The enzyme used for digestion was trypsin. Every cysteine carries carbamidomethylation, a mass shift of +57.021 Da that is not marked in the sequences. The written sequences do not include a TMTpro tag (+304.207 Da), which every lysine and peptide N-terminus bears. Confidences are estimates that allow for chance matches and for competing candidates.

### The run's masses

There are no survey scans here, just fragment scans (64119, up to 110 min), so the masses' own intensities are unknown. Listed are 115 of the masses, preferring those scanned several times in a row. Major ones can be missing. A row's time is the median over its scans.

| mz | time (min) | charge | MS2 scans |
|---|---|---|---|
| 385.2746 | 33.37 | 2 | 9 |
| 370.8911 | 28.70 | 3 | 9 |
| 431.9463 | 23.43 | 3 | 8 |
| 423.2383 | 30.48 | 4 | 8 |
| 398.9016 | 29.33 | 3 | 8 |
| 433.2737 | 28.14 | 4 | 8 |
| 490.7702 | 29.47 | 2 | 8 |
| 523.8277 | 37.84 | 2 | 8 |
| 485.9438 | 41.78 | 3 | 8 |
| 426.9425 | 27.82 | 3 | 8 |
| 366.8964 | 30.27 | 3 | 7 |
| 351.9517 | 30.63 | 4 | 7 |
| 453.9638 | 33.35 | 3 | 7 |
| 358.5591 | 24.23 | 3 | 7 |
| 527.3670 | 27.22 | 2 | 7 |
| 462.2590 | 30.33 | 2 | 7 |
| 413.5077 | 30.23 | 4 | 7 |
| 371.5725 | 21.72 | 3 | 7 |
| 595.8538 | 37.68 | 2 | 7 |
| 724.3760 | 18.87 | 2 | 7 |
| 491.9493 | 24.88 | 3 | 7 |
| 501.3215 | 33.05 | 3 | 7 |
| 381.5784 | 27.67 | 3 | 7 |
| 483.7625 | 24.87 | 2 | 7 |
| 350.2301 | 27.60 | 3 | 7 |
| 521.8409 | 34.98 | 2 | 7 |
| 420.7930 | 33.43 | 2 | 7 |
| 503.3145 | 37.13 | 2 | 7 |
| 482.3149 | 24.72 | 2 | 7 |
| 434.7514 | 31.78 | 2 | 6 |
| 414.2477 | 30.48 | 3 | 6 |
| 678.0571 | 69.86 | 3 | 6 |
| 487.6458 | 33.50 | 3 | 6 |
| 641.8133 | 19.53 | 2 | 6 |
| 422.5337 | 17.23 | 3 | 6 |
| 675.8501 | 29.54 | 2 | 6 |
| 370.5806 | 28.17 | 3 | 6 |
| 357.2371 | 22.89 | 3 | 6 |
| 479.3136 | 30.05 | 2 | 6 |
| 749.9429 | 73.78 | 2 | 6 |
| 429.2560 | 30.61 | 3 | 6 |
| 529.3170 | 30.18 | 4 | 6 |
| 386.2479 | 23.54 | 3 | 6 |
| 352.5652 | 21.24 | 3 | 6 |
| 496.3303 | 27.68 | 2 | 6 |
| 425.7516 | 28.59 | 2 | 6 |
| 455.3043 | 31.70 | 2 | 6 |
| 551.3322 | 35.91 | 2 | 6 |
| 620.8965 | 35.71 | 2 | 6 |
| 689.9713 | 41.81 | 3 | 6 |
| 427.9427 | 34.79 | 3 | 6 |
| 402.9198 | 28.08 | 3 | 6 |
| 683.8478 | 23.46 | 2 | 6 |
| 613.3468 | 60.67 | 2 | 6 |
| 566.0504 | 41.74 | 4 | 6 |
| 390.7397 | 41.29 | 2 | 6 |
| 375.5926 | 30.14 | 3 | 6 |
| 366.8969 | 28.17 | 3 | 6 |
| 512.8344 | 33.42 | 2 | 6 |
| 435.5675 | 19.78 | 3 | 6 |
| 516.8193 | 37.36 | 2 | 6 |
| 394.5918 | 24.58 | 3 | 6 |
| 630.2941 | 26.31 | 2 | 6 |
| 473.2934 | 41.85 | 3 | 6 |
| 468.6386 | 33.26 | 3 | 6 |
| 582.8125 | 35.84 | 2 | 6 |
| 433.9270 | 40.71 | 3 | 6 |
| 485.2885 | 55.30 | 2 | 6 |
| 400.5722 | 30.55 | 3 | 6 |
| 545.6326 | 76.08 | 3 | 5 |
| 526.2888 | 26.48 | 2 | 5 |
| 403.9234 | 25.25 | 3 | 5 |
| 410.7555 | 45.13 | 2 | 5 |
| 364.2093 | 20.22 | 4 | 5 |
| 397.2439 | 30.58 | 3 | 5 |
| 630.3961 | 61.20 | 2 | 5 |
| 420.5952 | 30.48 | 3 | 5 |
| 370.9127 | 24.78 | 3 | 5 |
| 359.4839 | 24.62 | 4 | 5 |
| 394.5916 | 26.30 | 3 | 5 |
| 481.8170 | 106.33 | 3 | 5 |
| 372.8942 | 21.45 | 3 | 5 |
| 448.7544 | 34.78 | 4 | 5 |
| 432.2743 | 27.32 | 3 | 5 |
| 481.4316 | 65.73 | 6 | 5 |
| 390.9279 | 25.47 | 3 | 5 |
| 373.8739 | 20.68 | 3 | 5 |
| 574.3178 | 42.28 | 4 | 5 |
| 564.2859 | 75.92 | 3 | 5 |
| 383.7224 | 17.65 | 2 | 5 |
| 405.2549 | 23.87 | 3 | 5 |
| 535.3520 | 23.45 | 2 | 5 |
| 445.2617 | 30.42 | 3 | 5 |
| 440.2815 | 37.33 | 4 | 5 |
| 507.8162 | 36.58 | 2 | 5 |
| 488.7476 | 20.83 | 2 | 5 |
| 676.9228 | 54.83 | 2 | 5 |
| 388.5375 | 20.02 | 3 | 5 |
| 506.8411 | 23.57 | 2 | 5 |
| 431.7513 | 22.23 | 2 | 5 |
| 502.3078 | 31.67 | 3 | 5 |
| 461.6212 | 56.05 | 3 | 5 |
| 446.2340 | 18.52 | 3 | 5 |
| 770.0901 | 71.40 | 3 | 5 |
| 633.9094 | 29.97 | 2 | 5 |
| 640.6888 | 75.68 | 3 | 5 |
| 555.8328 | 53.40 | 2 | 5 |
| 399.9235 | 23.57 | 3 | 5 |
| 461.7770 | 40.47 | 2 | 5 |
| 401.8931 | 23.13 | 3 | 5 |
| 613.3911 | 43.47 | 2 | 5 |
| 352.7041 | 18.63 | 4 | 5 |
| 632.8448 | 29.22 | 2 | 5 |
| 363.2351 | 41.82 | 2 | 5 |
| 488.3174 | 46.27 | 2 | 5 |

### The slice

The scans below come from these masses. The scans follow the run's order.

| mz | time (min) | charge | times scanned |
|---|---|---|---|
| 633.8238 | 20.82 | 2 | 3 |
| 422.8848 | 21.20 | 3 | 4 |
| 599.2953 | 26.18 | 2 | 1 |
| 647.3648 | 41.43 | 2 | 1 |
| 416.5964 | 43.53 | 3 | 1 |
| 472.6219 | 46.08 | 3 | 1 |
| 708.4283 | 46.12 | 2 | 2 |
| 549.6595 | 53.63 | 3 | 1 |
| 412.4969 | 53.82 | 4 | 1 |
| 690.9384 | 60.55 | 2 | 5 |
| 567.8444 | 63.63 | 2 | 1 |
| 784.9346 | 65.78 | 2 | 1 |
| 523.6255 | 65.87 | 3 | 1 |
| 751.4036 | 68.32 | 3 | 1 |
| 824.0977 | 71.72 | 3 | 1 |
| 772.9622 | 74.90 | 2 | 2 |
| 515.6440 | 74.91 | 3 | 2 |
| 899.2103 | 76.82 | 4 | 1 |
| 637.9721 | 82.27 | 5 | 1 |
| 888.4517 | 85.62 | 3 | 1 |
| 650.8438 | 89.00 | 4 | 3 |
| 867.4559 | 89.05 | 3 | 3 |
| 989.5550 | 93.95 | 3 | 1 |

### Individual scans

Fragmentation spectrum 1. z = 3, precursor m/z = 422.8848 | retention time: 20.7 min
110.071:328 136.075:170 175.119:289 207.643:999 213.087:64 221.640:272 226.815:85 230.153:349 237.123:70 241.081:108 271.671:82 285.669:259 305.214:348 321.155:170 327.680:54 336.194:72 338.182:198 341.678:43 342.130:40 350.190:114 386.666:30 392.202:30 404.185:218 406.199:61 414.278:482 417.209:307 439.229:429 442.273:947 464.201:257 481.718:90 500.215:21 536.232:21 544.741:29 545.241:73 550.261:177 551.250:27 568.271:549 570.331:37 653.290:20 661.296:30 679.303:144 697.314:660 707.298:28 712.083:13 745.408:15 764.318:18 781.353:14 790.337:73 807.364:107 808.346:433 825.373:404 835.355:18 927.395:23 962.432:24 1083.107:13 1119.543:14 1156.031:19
Match: HQEETYR [0.99]
Fragment assignments:
442.273,b1
697.314,y5
568.271,y4
414.278,a1
808.346,y6-NH3
439.229,y3
825.373,y6
305.214,intact tag
110.071,immonium H
417.209,parent-NH3^3
175.119,y1
221.640,b1^2
285.669,b2^2
404.185,y6-H2O^2
338.182,y2
550.261,y4-H2O
321.155,y2-NH3
136.075,immonium Y
679.303,y5-H2O
350.190,b3^2
807.364,y6-H2O
406.199,b4-NH3^2
341.678,b3-NH3^2
570.331,b2
551.250,y4-NH3

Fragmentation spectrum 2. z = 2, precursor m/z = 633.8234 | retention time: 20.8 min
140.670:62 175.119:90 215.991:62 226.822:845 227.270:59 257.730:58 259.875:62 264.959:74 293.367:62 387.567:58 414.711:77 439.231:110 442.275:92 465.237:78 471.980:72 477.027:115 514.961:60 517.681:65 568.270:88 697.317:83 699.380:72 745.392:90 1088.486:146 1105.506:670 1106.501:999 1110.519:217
The same neutral mass as scan 1, in a different charge state and at about the same time. Shared peaks include scan 1's b1, y1, y3, y4 and y5.
Match: HQEETYR [0.99]
Fragment assignments:
439.231,y3
442.275,b1
175.119,y1
568.270,y4
697.317,y5
465.237,b5^2
414.711,b4^2
699.380,b3

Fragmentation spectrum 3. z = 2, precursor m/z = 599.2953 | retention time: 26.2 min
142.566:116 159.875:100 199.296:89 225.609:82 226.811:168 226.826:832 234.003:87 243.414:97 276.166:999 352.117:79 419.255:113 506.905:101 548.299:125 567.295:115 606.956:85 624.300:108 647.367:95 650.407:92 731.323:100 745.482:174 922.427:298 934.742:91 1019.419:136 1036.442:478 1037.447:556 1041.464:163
Match: NEVCDTR [0.95]
Fragment assignments:
276.166,y2
922.427,b5
548.299,b2
419.255,b1
647.367,b3

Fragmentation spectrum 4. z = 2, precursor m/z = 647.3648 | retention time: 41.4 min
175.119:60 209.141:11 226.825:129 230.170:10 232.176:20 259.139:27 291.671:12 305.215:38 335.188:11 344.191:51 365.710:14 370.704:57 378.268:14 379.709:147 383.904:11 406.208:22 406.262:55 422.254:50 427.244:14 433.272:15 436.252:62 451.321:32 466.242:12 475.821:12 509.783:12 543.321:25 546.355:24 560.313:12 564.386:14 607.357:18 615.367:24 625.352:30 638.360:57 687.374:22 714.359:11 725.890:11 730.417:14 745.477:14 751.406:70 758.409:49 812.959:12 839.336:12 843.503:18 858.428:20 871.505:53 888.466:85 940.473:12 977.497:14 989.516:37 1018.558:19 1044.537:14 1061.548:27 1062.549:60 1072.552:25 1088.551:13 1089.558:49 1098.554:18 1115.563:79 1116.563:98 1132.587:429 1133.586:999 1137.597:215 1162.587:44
Match: THGSALFTR [0.99]
Fragment assignments:
379.709,b5^2
888.466,y8
751.406,y7
436.252,b6^2
175.119,y1
370.704,b5-H2O^2
638.360,parent-H2O^2
406.262,b1
871.505,b6
344.191,b4^2
758.409,b5
305.215,intact tag
259.139,y2-NH3
543.321,b2
687.374,b4
406.208,y3-NH3
1018.558,b7
607.357,y5
843.503,a6
427.244,b6-H2O^2
378.268,a1
730.417,a5
560.313,b8^2
509.783,b7^2
335.188,b4-H2O^2

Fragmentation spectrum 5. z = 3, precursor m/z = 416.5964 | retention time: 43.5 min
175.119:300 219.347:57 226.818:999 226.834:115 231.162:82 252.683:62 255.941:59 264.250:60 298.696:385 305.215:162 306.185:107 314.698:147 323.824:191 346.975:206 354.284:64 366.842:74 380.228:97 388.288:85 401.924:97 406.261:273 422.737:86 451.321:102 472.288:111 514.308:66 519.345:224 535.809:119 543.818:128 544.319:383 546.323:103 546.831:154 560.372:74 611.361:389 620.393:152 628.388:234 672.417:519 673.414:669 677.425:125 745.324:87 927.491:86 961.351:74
Match: TLTPSLRR [0.95]
Fragment assignments:
611.361,y5-NH3
175.119,y1
406.261,b1
628.388,y5
519.345,b2
305.215,intact tag
620.393,b3
314.698,y5^2
306.185,y5-NH3^2
514.308,y4-NH3

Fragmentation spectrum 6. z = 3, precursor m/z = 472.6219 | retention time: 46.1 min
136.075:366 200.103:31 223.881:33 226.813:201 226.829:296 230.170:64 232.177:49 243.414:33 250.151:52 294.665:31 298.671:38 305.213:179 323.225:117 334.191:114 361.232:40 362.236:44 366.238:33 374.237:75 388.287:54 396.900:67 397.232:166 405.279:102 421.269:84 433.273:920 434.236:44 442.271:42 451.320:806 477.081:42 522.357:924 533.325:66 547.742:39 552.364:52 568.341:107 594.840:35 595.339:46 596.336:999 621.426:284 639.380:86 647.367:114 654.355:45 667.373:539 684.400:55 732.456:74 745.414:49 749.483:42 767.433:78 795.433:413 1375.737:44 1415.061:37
Match: QYAQVAK [0.99]
Fragment assignments:
596.336,b2
522.357,y2
433.273,b1
451.320,y1
667.373,b3
795.433,b4
136.075,immonium Y
621.426,y3
305.213,intact tag
568.341,a2
405.279,a1
639.380,a3
767.433,a4
732.456,y4-NH3
749.483,y4
200.103,int(AQ)

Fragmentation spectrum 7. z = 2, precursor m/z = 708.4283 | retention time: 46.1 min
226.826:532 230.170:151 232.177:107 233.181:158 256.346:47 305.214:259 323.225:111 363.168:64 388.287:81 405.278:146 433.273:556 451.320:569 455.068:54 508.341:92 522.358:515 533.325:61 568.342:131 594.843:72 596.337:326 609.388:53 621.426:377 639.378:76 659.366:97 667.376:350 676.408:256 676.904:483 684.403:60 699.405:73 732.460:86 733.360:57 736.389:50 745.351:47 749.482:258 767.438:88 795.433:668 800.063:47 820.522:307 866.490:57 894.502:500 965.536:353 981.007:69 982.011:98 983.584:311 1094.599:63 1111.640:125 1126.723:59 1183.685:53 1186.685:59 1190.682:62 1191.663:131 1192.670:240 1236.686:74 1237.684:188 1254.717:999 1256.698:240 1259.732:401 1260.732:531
The same neutral mass as scan 6, in a different charge state and at about the same time. Shared peaks include that scan's b1, b2, b3, b4, y1, y2, y3 and y4.
Match: QYAQVAK [0.99]
Fragment assignments:
795.433,b4
451.320,y1
433.273,b1
522.358,y2
894.502,b5
621.426,y3
965.536,b6
667.376,b3
596.337,b2
983.584,y6
820.522,y5
305.214,intact tag
749.482,y4
405.278,a1
568.342,a2
767.438,a4
732.460,y4-NH3
639.378,a3
363.168,int(YAQ)

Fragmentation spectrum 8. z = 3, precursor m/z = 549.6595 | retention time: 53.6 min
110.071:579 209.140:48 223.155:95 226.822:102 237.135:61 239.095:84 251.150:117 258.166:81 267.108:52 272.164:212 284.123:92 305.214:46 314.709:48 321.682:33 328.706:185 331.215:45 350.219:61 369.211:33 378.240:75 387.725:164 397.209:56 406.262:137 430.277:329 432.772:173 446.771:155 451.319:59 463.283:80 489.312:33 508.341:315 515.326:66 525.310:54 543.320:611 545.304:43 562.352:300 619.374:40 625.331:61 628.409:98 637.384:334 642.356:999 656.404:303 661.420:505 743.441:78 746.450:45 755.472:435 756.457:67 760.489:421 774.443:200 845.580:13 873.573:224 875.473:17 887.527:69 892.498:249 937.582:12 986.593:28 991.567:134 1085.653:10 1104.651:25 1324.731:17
Match: THIVHLPDAIAR [0.99]
Fragment assignments:
642.356,y6
543.320,b2
110.071,immonium H
755.472,b4
430.277,y4
656.404,b3
892.498,y8
272.164,b2^2
328.706,b3^2
446.771,b5^2
406.262,b1
991.567,y9
251.150,int(HI)
628.409,a3
223.155,int(HI-CO)
284.123,int(PDA)
378.240,b4^2
515.326,a2
350.219,int(HIV)
625.331,y6-NH3
237.135,int(VH)
397.209,int(LPDA)
525.310,b2-H2O
209.140,int(VH-CO)
305.214,intact tag
545.304,y5
321.682,y6^2
1104.651,y10
875.473,y8-NH3
Further peaks fit a co-eluting peptide: ASVVVLHEGK, charge 3, m/z 549.67; its peaks: y1 451.319, b2 463.283, y2 508.341, b3 562.352, y3 637.384, b4 661.420, b5 760.489, y4 774.443, b6 873.573, y5 887.527, y6 986.593

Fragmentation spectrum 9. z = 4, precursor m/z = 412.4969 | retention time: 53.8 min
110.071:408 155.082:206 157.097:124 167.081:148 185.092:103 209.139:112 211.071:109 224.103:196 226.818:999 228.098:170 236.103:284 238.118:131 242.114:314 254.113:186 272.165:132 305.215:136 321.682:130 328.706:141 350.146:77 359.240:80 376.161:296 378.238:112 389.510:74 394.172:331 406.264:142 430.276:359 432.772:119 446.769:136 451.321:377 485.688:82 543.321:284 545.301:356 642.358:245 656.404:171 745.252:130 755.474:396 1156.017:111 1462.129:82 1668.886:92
Same neutral mass as scan 8, in a different charge state and at about the same time. Recurring here: scan 8's b3^2, b4, b4^2, b5^2, y4, y5, y6 and y6^2.
Match: THIVHLPDAIAR [0.99]
Fragment assignments:
110.071,immonium H
755.474,b4
430.276,y4
545.301,y5
543.321,b2
642.358,y6
656.404,b3
406.264,b1
328.706,b3^2
305.215,intact tag
446.769,b5^2
272.165,b2^2
321.682,y6^2
378.238,b4^2
359.240,y3

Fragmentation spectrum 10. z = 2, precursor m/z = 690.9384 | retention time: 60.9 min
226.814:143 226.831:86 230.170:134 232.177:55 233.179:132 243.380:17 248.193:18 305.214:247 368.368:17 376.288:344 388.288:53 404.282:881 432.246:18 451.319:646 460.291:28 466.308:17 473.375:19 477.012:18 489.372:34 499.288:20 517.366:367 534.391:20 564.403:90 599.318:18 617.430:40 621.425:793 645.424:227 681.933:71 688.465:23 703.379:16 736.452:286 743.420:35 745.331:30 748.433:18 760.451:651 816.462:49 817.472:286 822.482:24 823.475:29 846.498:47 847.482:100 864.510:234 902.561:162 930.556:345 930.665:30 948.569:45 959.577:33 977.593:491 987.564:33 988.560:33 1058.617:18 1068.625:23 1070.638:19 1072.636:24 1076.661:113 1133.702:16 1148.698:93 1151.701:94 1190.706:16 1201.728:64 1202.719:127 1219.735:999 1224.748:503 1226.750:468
Match: unknown

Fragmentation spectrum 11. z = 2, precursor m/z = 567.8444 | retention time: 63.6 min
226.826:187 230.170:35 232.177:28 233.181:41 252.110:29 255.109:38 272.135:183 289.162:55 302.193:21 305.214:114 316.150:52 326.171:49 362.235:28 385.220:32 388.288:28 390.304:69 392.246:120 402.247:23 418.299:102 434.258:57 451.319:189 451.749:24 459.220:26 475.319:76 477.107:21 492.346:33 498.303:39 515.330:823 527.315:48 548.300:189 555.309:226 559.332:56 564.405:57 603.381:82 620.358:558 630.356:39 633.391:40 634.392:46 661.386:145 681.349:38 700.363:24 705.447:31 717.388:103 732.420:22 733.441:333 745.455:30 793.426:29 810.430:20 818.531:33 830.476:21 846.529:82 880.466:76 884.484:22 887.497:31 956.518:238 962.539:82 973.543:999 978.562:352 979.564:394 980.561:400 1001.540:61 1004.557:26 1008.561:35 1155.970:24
Match: ISDLINR [0.95]
Fragment assignments:
515.330,y4
620.358,b3
733.441,b4
272.135,y2-NH3
305.214,intact tag
717.388,y6
418.299,b1
846.529,b5
390.304,a1
559.332,parent-NH3^2
289.162,y2
316.150,int(SDL)
498.303,y4-NH3
630.356,y5
818.531,a5
385.220,y3-NH3
705.447,a4
700.363,y6-NH3
402.247,y3

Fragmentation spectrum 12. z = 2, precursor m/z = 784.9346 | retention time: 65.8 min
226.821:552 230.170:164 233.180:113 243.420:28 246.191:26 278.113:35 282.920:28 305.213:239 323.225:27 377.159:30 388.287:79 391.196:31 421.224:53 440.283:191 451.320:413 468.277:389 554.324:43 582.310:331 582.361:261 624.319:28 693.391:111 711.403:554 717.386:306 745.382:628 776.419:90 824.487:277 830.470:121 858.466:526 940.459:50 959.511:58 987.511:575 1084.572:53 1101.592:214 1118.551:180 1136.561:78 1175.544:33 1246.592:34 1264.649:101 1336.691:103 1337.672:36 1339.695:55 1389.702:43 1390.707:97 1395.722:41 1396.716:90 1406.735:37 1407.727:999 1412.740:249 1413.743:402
Match: YNYIEMK [0.99]
Fragment assignments:
745.382,b3
987.511,b5
711.403,y3
858.466,b4
451.320,y1
468.277,b1
717.386,a3
824.487,y4
582.361,y2
305.213,intact tag
1101.592,y6
440.283,a1
1118.551,b6
830.470,a4
693.391,y3-H2O
776.419,parent-NH3^2
959.511,a5
1084.572,y6-NH3
554.324,a2
278.113,int(NY)
391.196,int(NYI)

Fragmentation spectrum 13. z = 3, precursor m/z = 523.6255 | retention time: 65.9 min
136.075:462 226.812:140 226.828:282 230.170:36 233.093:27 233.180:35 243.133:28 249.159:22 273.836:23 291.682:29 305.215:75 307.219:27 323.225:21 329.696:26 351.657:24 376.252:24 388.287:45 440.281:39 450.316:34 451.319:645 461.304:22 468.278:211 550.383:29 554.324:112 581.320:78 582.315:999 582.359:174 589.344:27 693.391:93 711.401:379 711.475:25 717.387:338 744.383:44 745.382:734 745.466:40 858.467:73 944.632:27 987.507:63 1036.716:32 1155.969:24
Same neutral mass as scan 12, in a different charge state and at about the same time. Shared peaks include that scan's b1, b3, b4, b5, y1, y2 and y3.
Match: YNYIEMK [0.99]
Fragment assignments:
582.315,b2
745.382,b3
451.319,y1
136.075,immonium Y
711.401,y3
717.387,a3
468.278,b1
582.359,y2
554.324,a2
693.391,y3-H2O
305.215,intact tag
858.467,b4
987.507,b5
440.281,a1
291.682,y2^2
243.133,int(IE)

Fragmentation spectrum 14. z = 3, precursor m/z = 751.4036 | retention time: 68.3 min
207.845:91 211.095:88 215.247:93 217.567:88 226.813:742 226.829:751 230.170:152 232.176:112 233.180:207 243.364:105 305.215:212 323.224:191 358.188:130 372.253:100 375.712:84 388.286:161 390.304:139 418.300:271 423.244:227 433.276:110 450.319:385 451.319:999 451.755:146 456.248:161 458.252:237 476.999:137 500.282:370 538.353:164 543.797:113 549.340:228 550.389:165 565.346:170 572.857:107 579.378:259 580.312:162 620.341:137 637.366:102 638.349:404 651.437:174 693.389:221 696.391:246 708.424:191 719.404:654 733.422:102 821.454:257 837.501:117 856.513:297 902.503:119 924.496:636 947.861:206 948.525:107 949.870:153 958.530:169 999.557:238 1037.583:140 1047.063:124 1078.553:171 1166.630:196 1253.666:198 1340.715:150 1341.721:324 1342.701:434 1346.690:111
Match: LYDLDIESPGHEQK [0.99]
Fragment assignments:
451.319,y1
924.496,b5
500.282,y6^2
418.300,b1
579.378,y2
696.391,b3
999.557,y6
423.244,y4^2
305.215,intact tag
1253.666,b8
1166.630,b7
708.424,y3
451.755,y5^2
1037.583,b6
390.304,a1
902.503,y5
543.797,y7^2

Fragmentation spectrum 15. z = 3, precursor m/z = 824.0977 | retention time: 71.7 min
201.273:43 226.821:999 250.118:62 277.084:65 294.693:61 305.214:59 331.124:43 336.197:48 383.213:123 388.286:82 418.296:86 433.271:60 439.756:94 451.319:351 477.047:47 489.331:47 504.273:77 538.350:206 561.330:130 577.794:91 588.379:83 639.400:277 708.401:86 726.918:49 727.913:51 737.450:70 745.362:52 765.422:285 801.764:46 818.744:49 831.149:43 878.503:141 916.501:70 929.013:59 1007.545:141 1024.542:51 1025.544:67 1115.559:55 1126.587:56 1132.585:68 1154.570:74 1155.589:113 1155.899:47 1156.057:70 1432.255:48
Match: QQFGLEM(ox)IASENYTSK [0.99]
Fragment assignments:
451.319,y1
765.422,b4
639.400,y3
538.350,y2
878.503,b5
1007.545,b6
561.330,b2
708.401,b3
1154.570,b7
916.501,y5
1132.585,y7
433.271,b1
305.214,intact tag
1126.587,a7
1115.559,y7-NH3
331.124,int(SEN)

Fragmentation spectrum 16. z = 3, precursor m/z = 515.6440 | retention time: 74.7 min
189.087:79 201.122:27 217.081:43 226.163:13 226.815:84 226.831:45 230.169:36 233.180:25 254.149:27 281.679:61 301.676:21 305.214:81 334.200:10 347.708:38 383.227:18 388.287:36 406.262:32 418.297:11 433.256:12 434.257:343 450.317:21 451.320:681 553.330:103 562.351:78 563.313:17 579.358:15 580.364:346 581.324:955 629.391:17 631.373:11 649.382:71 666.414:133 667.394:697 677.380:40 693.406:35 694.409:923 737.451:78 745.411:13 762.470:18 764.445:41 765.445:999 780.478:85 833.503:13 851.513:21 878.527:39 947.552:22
Match: EFLALSEK [0.99]
Fragment assignments:
765.445,b4
581.324,b2
694.409,b3
667.394,y3
451.320,y1
580.364,y2
434.257,b1
666.414,a3
553.330,a2
780.478,y4
305.214,intact tag
189.087,int(SE-CO)
737.451,a4
562.351,y2-H2O
649.382,y3-H2O
281.679,y2-H2O^2
217.081,int(SE)
878.527,b5
406.262,a1
201.122,int(LS)
947.552,b6-H2O
851.513,y5
762.470,y4-H2O
563.313,b2-H2O
226.163,y1^2
833.503,y5-H2O
334.200,y3^2

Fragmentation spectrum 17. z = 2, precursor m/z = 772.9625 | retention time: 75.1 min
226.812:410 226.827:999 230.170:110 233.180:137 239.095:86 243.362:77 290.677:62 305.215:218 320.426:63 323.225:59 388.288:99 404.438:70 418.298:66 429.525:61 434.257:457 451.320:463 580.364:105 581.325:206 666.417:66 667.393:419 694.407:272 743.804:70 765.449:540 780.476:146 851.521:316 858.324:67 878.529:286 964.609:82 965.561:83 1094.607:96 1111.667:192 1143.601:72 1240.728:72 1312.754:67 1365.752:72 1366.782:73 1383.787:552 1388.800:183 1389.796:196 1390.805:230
Same neutral mass as scan 16, at another charge and at about the same time. Recurring here: scan 16's b3, b4, b5, y1, y2, y3, y4 and y5.
Match: EFLALSEK [0.99]
Fragment assignments:
765.449,b4
451.320,y1
434.257,b1
667.393,y3
851.521,y5
878.529,b5
694.407,b3
305.215,intact tag
581.325,b2
1111.667,y7
780.476,y4
580.364,y2
1094.607,b7
965.561,b6
964.609,y6
666.417,a3

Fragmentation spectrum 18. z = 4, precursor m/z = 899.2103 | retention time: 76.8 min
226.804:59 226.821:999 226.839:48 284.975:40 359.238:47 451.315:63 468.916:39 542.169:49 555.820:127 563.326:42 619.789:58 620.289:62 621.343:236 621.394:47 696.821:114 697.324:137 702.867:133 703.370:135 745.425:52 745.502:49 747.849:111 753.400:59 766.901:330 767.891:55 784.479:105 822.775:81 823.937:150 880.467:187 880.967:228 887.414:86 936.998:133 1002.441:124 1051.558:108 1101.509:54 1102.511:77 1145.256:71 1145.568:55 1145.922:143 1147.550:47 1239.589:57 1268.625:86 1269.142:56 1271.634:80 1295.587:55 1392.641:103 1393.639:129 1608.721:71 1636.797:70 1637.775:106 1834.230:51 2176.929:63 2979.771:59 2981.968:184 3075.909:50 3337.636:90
Match: SKDGNMYQINLIDTPGHVDFSYEVSR [0.99]
Fragment assignments:
766.901,b8^2
621.343,b6^2
880.967,b10^2+i
880.467,b10^2
697.324,y12^2+i
703.370,b7^2+i
702.867,b7^2
936.998,b11^2
1393.639,y12+i
555.820,b5^2
1002.441,y8
696.821,y12^2
1392.641,y12
887.414,y7
1608.721,y14
620.289,y10^2+i
619.789,y10^2
1295.587,y11
1101.509,y9

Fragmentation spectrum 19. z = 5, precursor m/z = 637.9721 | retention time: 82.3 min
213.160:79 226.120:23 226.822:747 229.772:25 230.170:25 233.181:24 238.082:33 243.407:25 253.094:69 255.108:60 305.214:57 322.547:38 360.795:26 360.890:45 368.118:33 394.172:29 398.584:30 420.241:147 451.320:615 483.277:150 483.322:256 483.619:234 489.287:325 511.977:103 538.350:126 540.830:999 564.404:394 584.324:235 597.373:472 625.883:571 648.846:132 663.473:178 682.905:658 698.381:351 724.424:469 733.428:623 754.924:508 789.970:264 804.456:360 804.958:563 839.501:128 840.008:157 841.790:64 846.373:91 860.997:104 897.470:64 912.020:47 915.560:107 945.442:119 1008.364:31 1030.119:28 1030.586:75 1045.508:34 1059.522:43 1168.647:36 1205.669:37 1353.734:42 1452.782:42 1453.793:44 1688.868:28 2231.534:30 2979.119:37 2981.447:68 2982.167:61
Match: DLKDLGNTLVIVEHDHDVIK [0.99]
Fragment assignments:
540.830,b4^2
682.905,b7^2
733.428,b8^2
451.320,y1
625.883,b6^2
804.958,y11^2+i
754.924,y10^2
597.373,b5^2
724.424,b8-H2O^2
564.404,y2
804.456,y11^2
698.381,y9^2
789.970,b9^2
483.322,b3^2
584.324,y7^2
663.473,y3
840.008,b10^2+i
420.241,b1
648.846,y8^2
839.501,b10^2
915.560,y5
860.997,y12^2
213.160,int(LV)
1030.586,y6
253.094,int(HD)
841.790,b17^3
305.214,intact tag
368.118,int(DHD)

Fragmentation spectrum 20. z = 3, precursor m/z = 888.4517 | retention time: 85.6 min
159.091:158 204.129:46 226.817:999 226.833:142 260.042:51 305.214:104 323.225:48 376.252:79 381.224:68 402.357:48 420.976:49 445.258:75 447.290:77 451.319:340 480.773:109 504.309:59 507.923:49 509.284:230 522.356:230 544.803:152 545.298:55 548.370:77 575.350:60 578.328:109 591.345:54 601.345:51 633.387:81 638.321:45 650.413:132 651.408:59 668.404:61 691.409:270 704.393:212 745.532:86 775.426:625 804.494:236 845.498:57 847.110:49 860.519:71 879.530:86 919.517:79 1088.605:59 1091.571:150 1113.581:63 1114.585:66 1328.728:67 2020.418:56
Match: AAMLIN(deam)GDWSWGDYQQAK [0.90]
Fragment assignments:
451.319,y1
691.409,b4
804.494,b5
522.356,y2
159.091,immonium W
1091.571,b8
650.413,y3
578.328,b3
305.214,intact tag
633.387,y3-NH3
376.252,b1
919.517,b6
447.290,b2
381.224,y4-NH3^2
1114.585,y7+i
1113.581,y7

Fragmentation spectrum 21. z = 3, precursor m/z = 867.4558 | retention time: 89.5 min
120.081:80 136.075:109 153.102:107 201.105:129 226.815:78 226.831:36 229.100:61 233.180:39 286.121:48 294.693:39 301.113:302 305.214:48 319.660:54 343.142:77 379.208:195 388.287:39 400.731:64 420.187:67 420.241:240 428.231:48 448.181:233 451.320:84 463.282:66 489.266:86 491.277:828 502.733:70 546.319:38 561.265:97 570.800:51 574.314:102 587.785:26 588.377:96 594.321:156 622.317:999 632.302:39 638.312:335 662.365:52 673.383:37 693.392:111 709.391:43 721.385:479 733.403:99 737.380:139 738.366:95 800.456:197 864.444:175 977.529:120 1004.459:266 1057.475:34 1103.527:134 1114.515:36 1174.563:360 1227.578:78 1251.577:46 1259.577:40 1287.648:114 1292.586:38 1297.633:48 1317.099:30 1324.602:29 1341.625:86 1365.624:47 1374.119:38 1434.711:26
Match: EIDAMLYSSLMELPDHK [0.90]
Fragment assignments:
800.456,y4
864.444,b5
977.529,b6
136.075,immonium Y
733.403,b4
588.377,y2
451.320,y1
400.731,y4^2
662.365,b3
305.214,intact tag
294.693,y2^2

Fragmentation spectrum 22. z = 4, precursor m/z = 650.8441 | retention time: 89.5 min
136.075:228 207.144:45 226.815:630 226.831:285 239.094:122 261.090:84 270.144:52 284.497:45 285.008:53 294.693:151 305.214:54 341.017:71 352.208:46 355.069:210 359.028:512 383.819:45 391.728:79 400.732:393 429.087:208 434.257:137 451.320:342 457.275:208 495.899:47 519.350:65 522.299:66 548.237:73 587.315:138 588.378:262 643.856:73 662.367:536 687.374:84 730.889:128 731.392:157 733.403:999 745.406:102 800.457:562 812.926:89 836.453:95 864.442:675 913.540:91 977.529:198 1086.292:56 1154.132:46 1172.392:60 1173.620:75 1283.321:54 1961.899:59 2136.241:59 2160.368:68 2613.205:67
Same neutral mass as scan 21, at another charge and at about the same time. Shared peaks include scan 21's b4, b5, b6, y1, y2, y2^2, y4 and y4^2.
Match: EIDAMLYSSLMELPDHK [0.99]
Fragment assignments:
733.403,b4
864.442,b5
800.457,y4
662.367,b3
400.732,y4^2
451.320,y1
588.378,y2
136.075,immonium Y
457.275,y5^2
977.529,b6
731.392,y10^2+i
294.693,y2^2
587.315,y7^2
434.257,b1
730.889,y10^2
836.453,a5
913.540,y5
261.090,int(ME)
687.374,y9^2
391.728,y4-H2O^2
1173.620,y7
643.856,y8^2
519.350,a2
305.214,intact tag
352.208,y3^2

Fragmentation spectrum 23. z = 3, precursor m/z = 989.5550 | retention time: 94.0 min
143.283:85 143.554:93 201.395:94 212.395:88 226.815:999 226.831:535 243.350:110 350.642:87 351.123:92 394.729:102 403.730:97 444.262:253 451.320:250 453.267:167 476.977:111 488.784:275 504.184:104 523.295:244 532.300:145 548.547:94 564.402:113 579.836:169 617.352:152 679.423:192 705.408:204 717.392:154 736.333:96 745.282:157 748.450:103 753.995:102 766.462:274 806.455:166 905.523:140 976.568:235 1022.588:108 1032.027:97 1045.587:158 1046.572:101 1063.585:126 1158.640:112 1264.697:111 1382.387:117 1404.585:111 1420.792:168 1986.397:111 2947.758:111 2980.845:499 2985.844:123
Match: LDTATVASLGEAIGVLEQQSDLK [0.99]
Fragment assignments:
766.462,y4
451.320,y1
976.568,b7
705.408,b4
679.423,y3
1420.792,y10
806.455,b5
1045.587,b8-H2O
905.523,b6
1063.585,b8
564.402,y2
1158.640,y20-NH3^2
1264.697,y8
1022.588,y6
748.450,y4-H2O

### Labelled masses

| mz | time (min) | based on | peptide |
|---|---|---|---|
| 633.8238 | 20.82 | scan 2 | HQEETYR |
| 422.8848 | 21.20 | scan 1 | HQEETYR |
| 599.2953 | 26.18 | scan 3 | NEVCDTR |
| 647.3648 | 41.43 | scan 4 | THGSALFTR |
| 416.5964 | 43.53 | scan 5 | TLTPSLRR |
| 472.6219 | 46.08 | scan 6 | QYAQVAK |
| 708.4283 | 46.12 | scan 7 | QYAQVAK |
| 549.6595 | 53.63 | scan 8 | THIVHLPDAIAR |
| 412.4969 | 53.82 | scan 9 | THIVHLPDAIAR |
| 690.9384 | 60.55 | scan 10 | unknown |
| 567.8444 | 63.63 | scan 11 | ISDLINR |
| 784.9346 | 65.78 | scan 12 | YNYIEMK |
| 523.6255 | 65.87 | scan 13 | YNYIEMK |
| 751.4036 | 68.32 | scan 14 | LYDLDIESPGHEQK |
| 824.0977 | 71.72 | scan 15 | QQFGLEM(ox)IASENYTSK |
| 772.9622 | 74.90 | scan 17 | EFLALSEK |
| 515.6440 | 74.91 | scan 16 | EFLALSEK |
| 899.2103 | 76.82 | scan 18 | SKDGNMYQINLIDTPGHVDFSYEVSR |
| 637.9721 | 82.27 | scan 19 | DLKDLGNTLVIVEHDHDVIK |
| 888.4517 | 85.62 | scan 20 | AAMLIN(deam)GDWSWGDYQQAK |
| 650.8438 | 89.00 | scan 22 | EIDAMLYSSLMELPDHK |
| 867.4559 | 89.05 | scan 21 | EIDAMLYSSLMELPDHK |
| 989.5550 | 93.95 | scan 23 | LDTATVASLGEAIGVLEQQSDLK |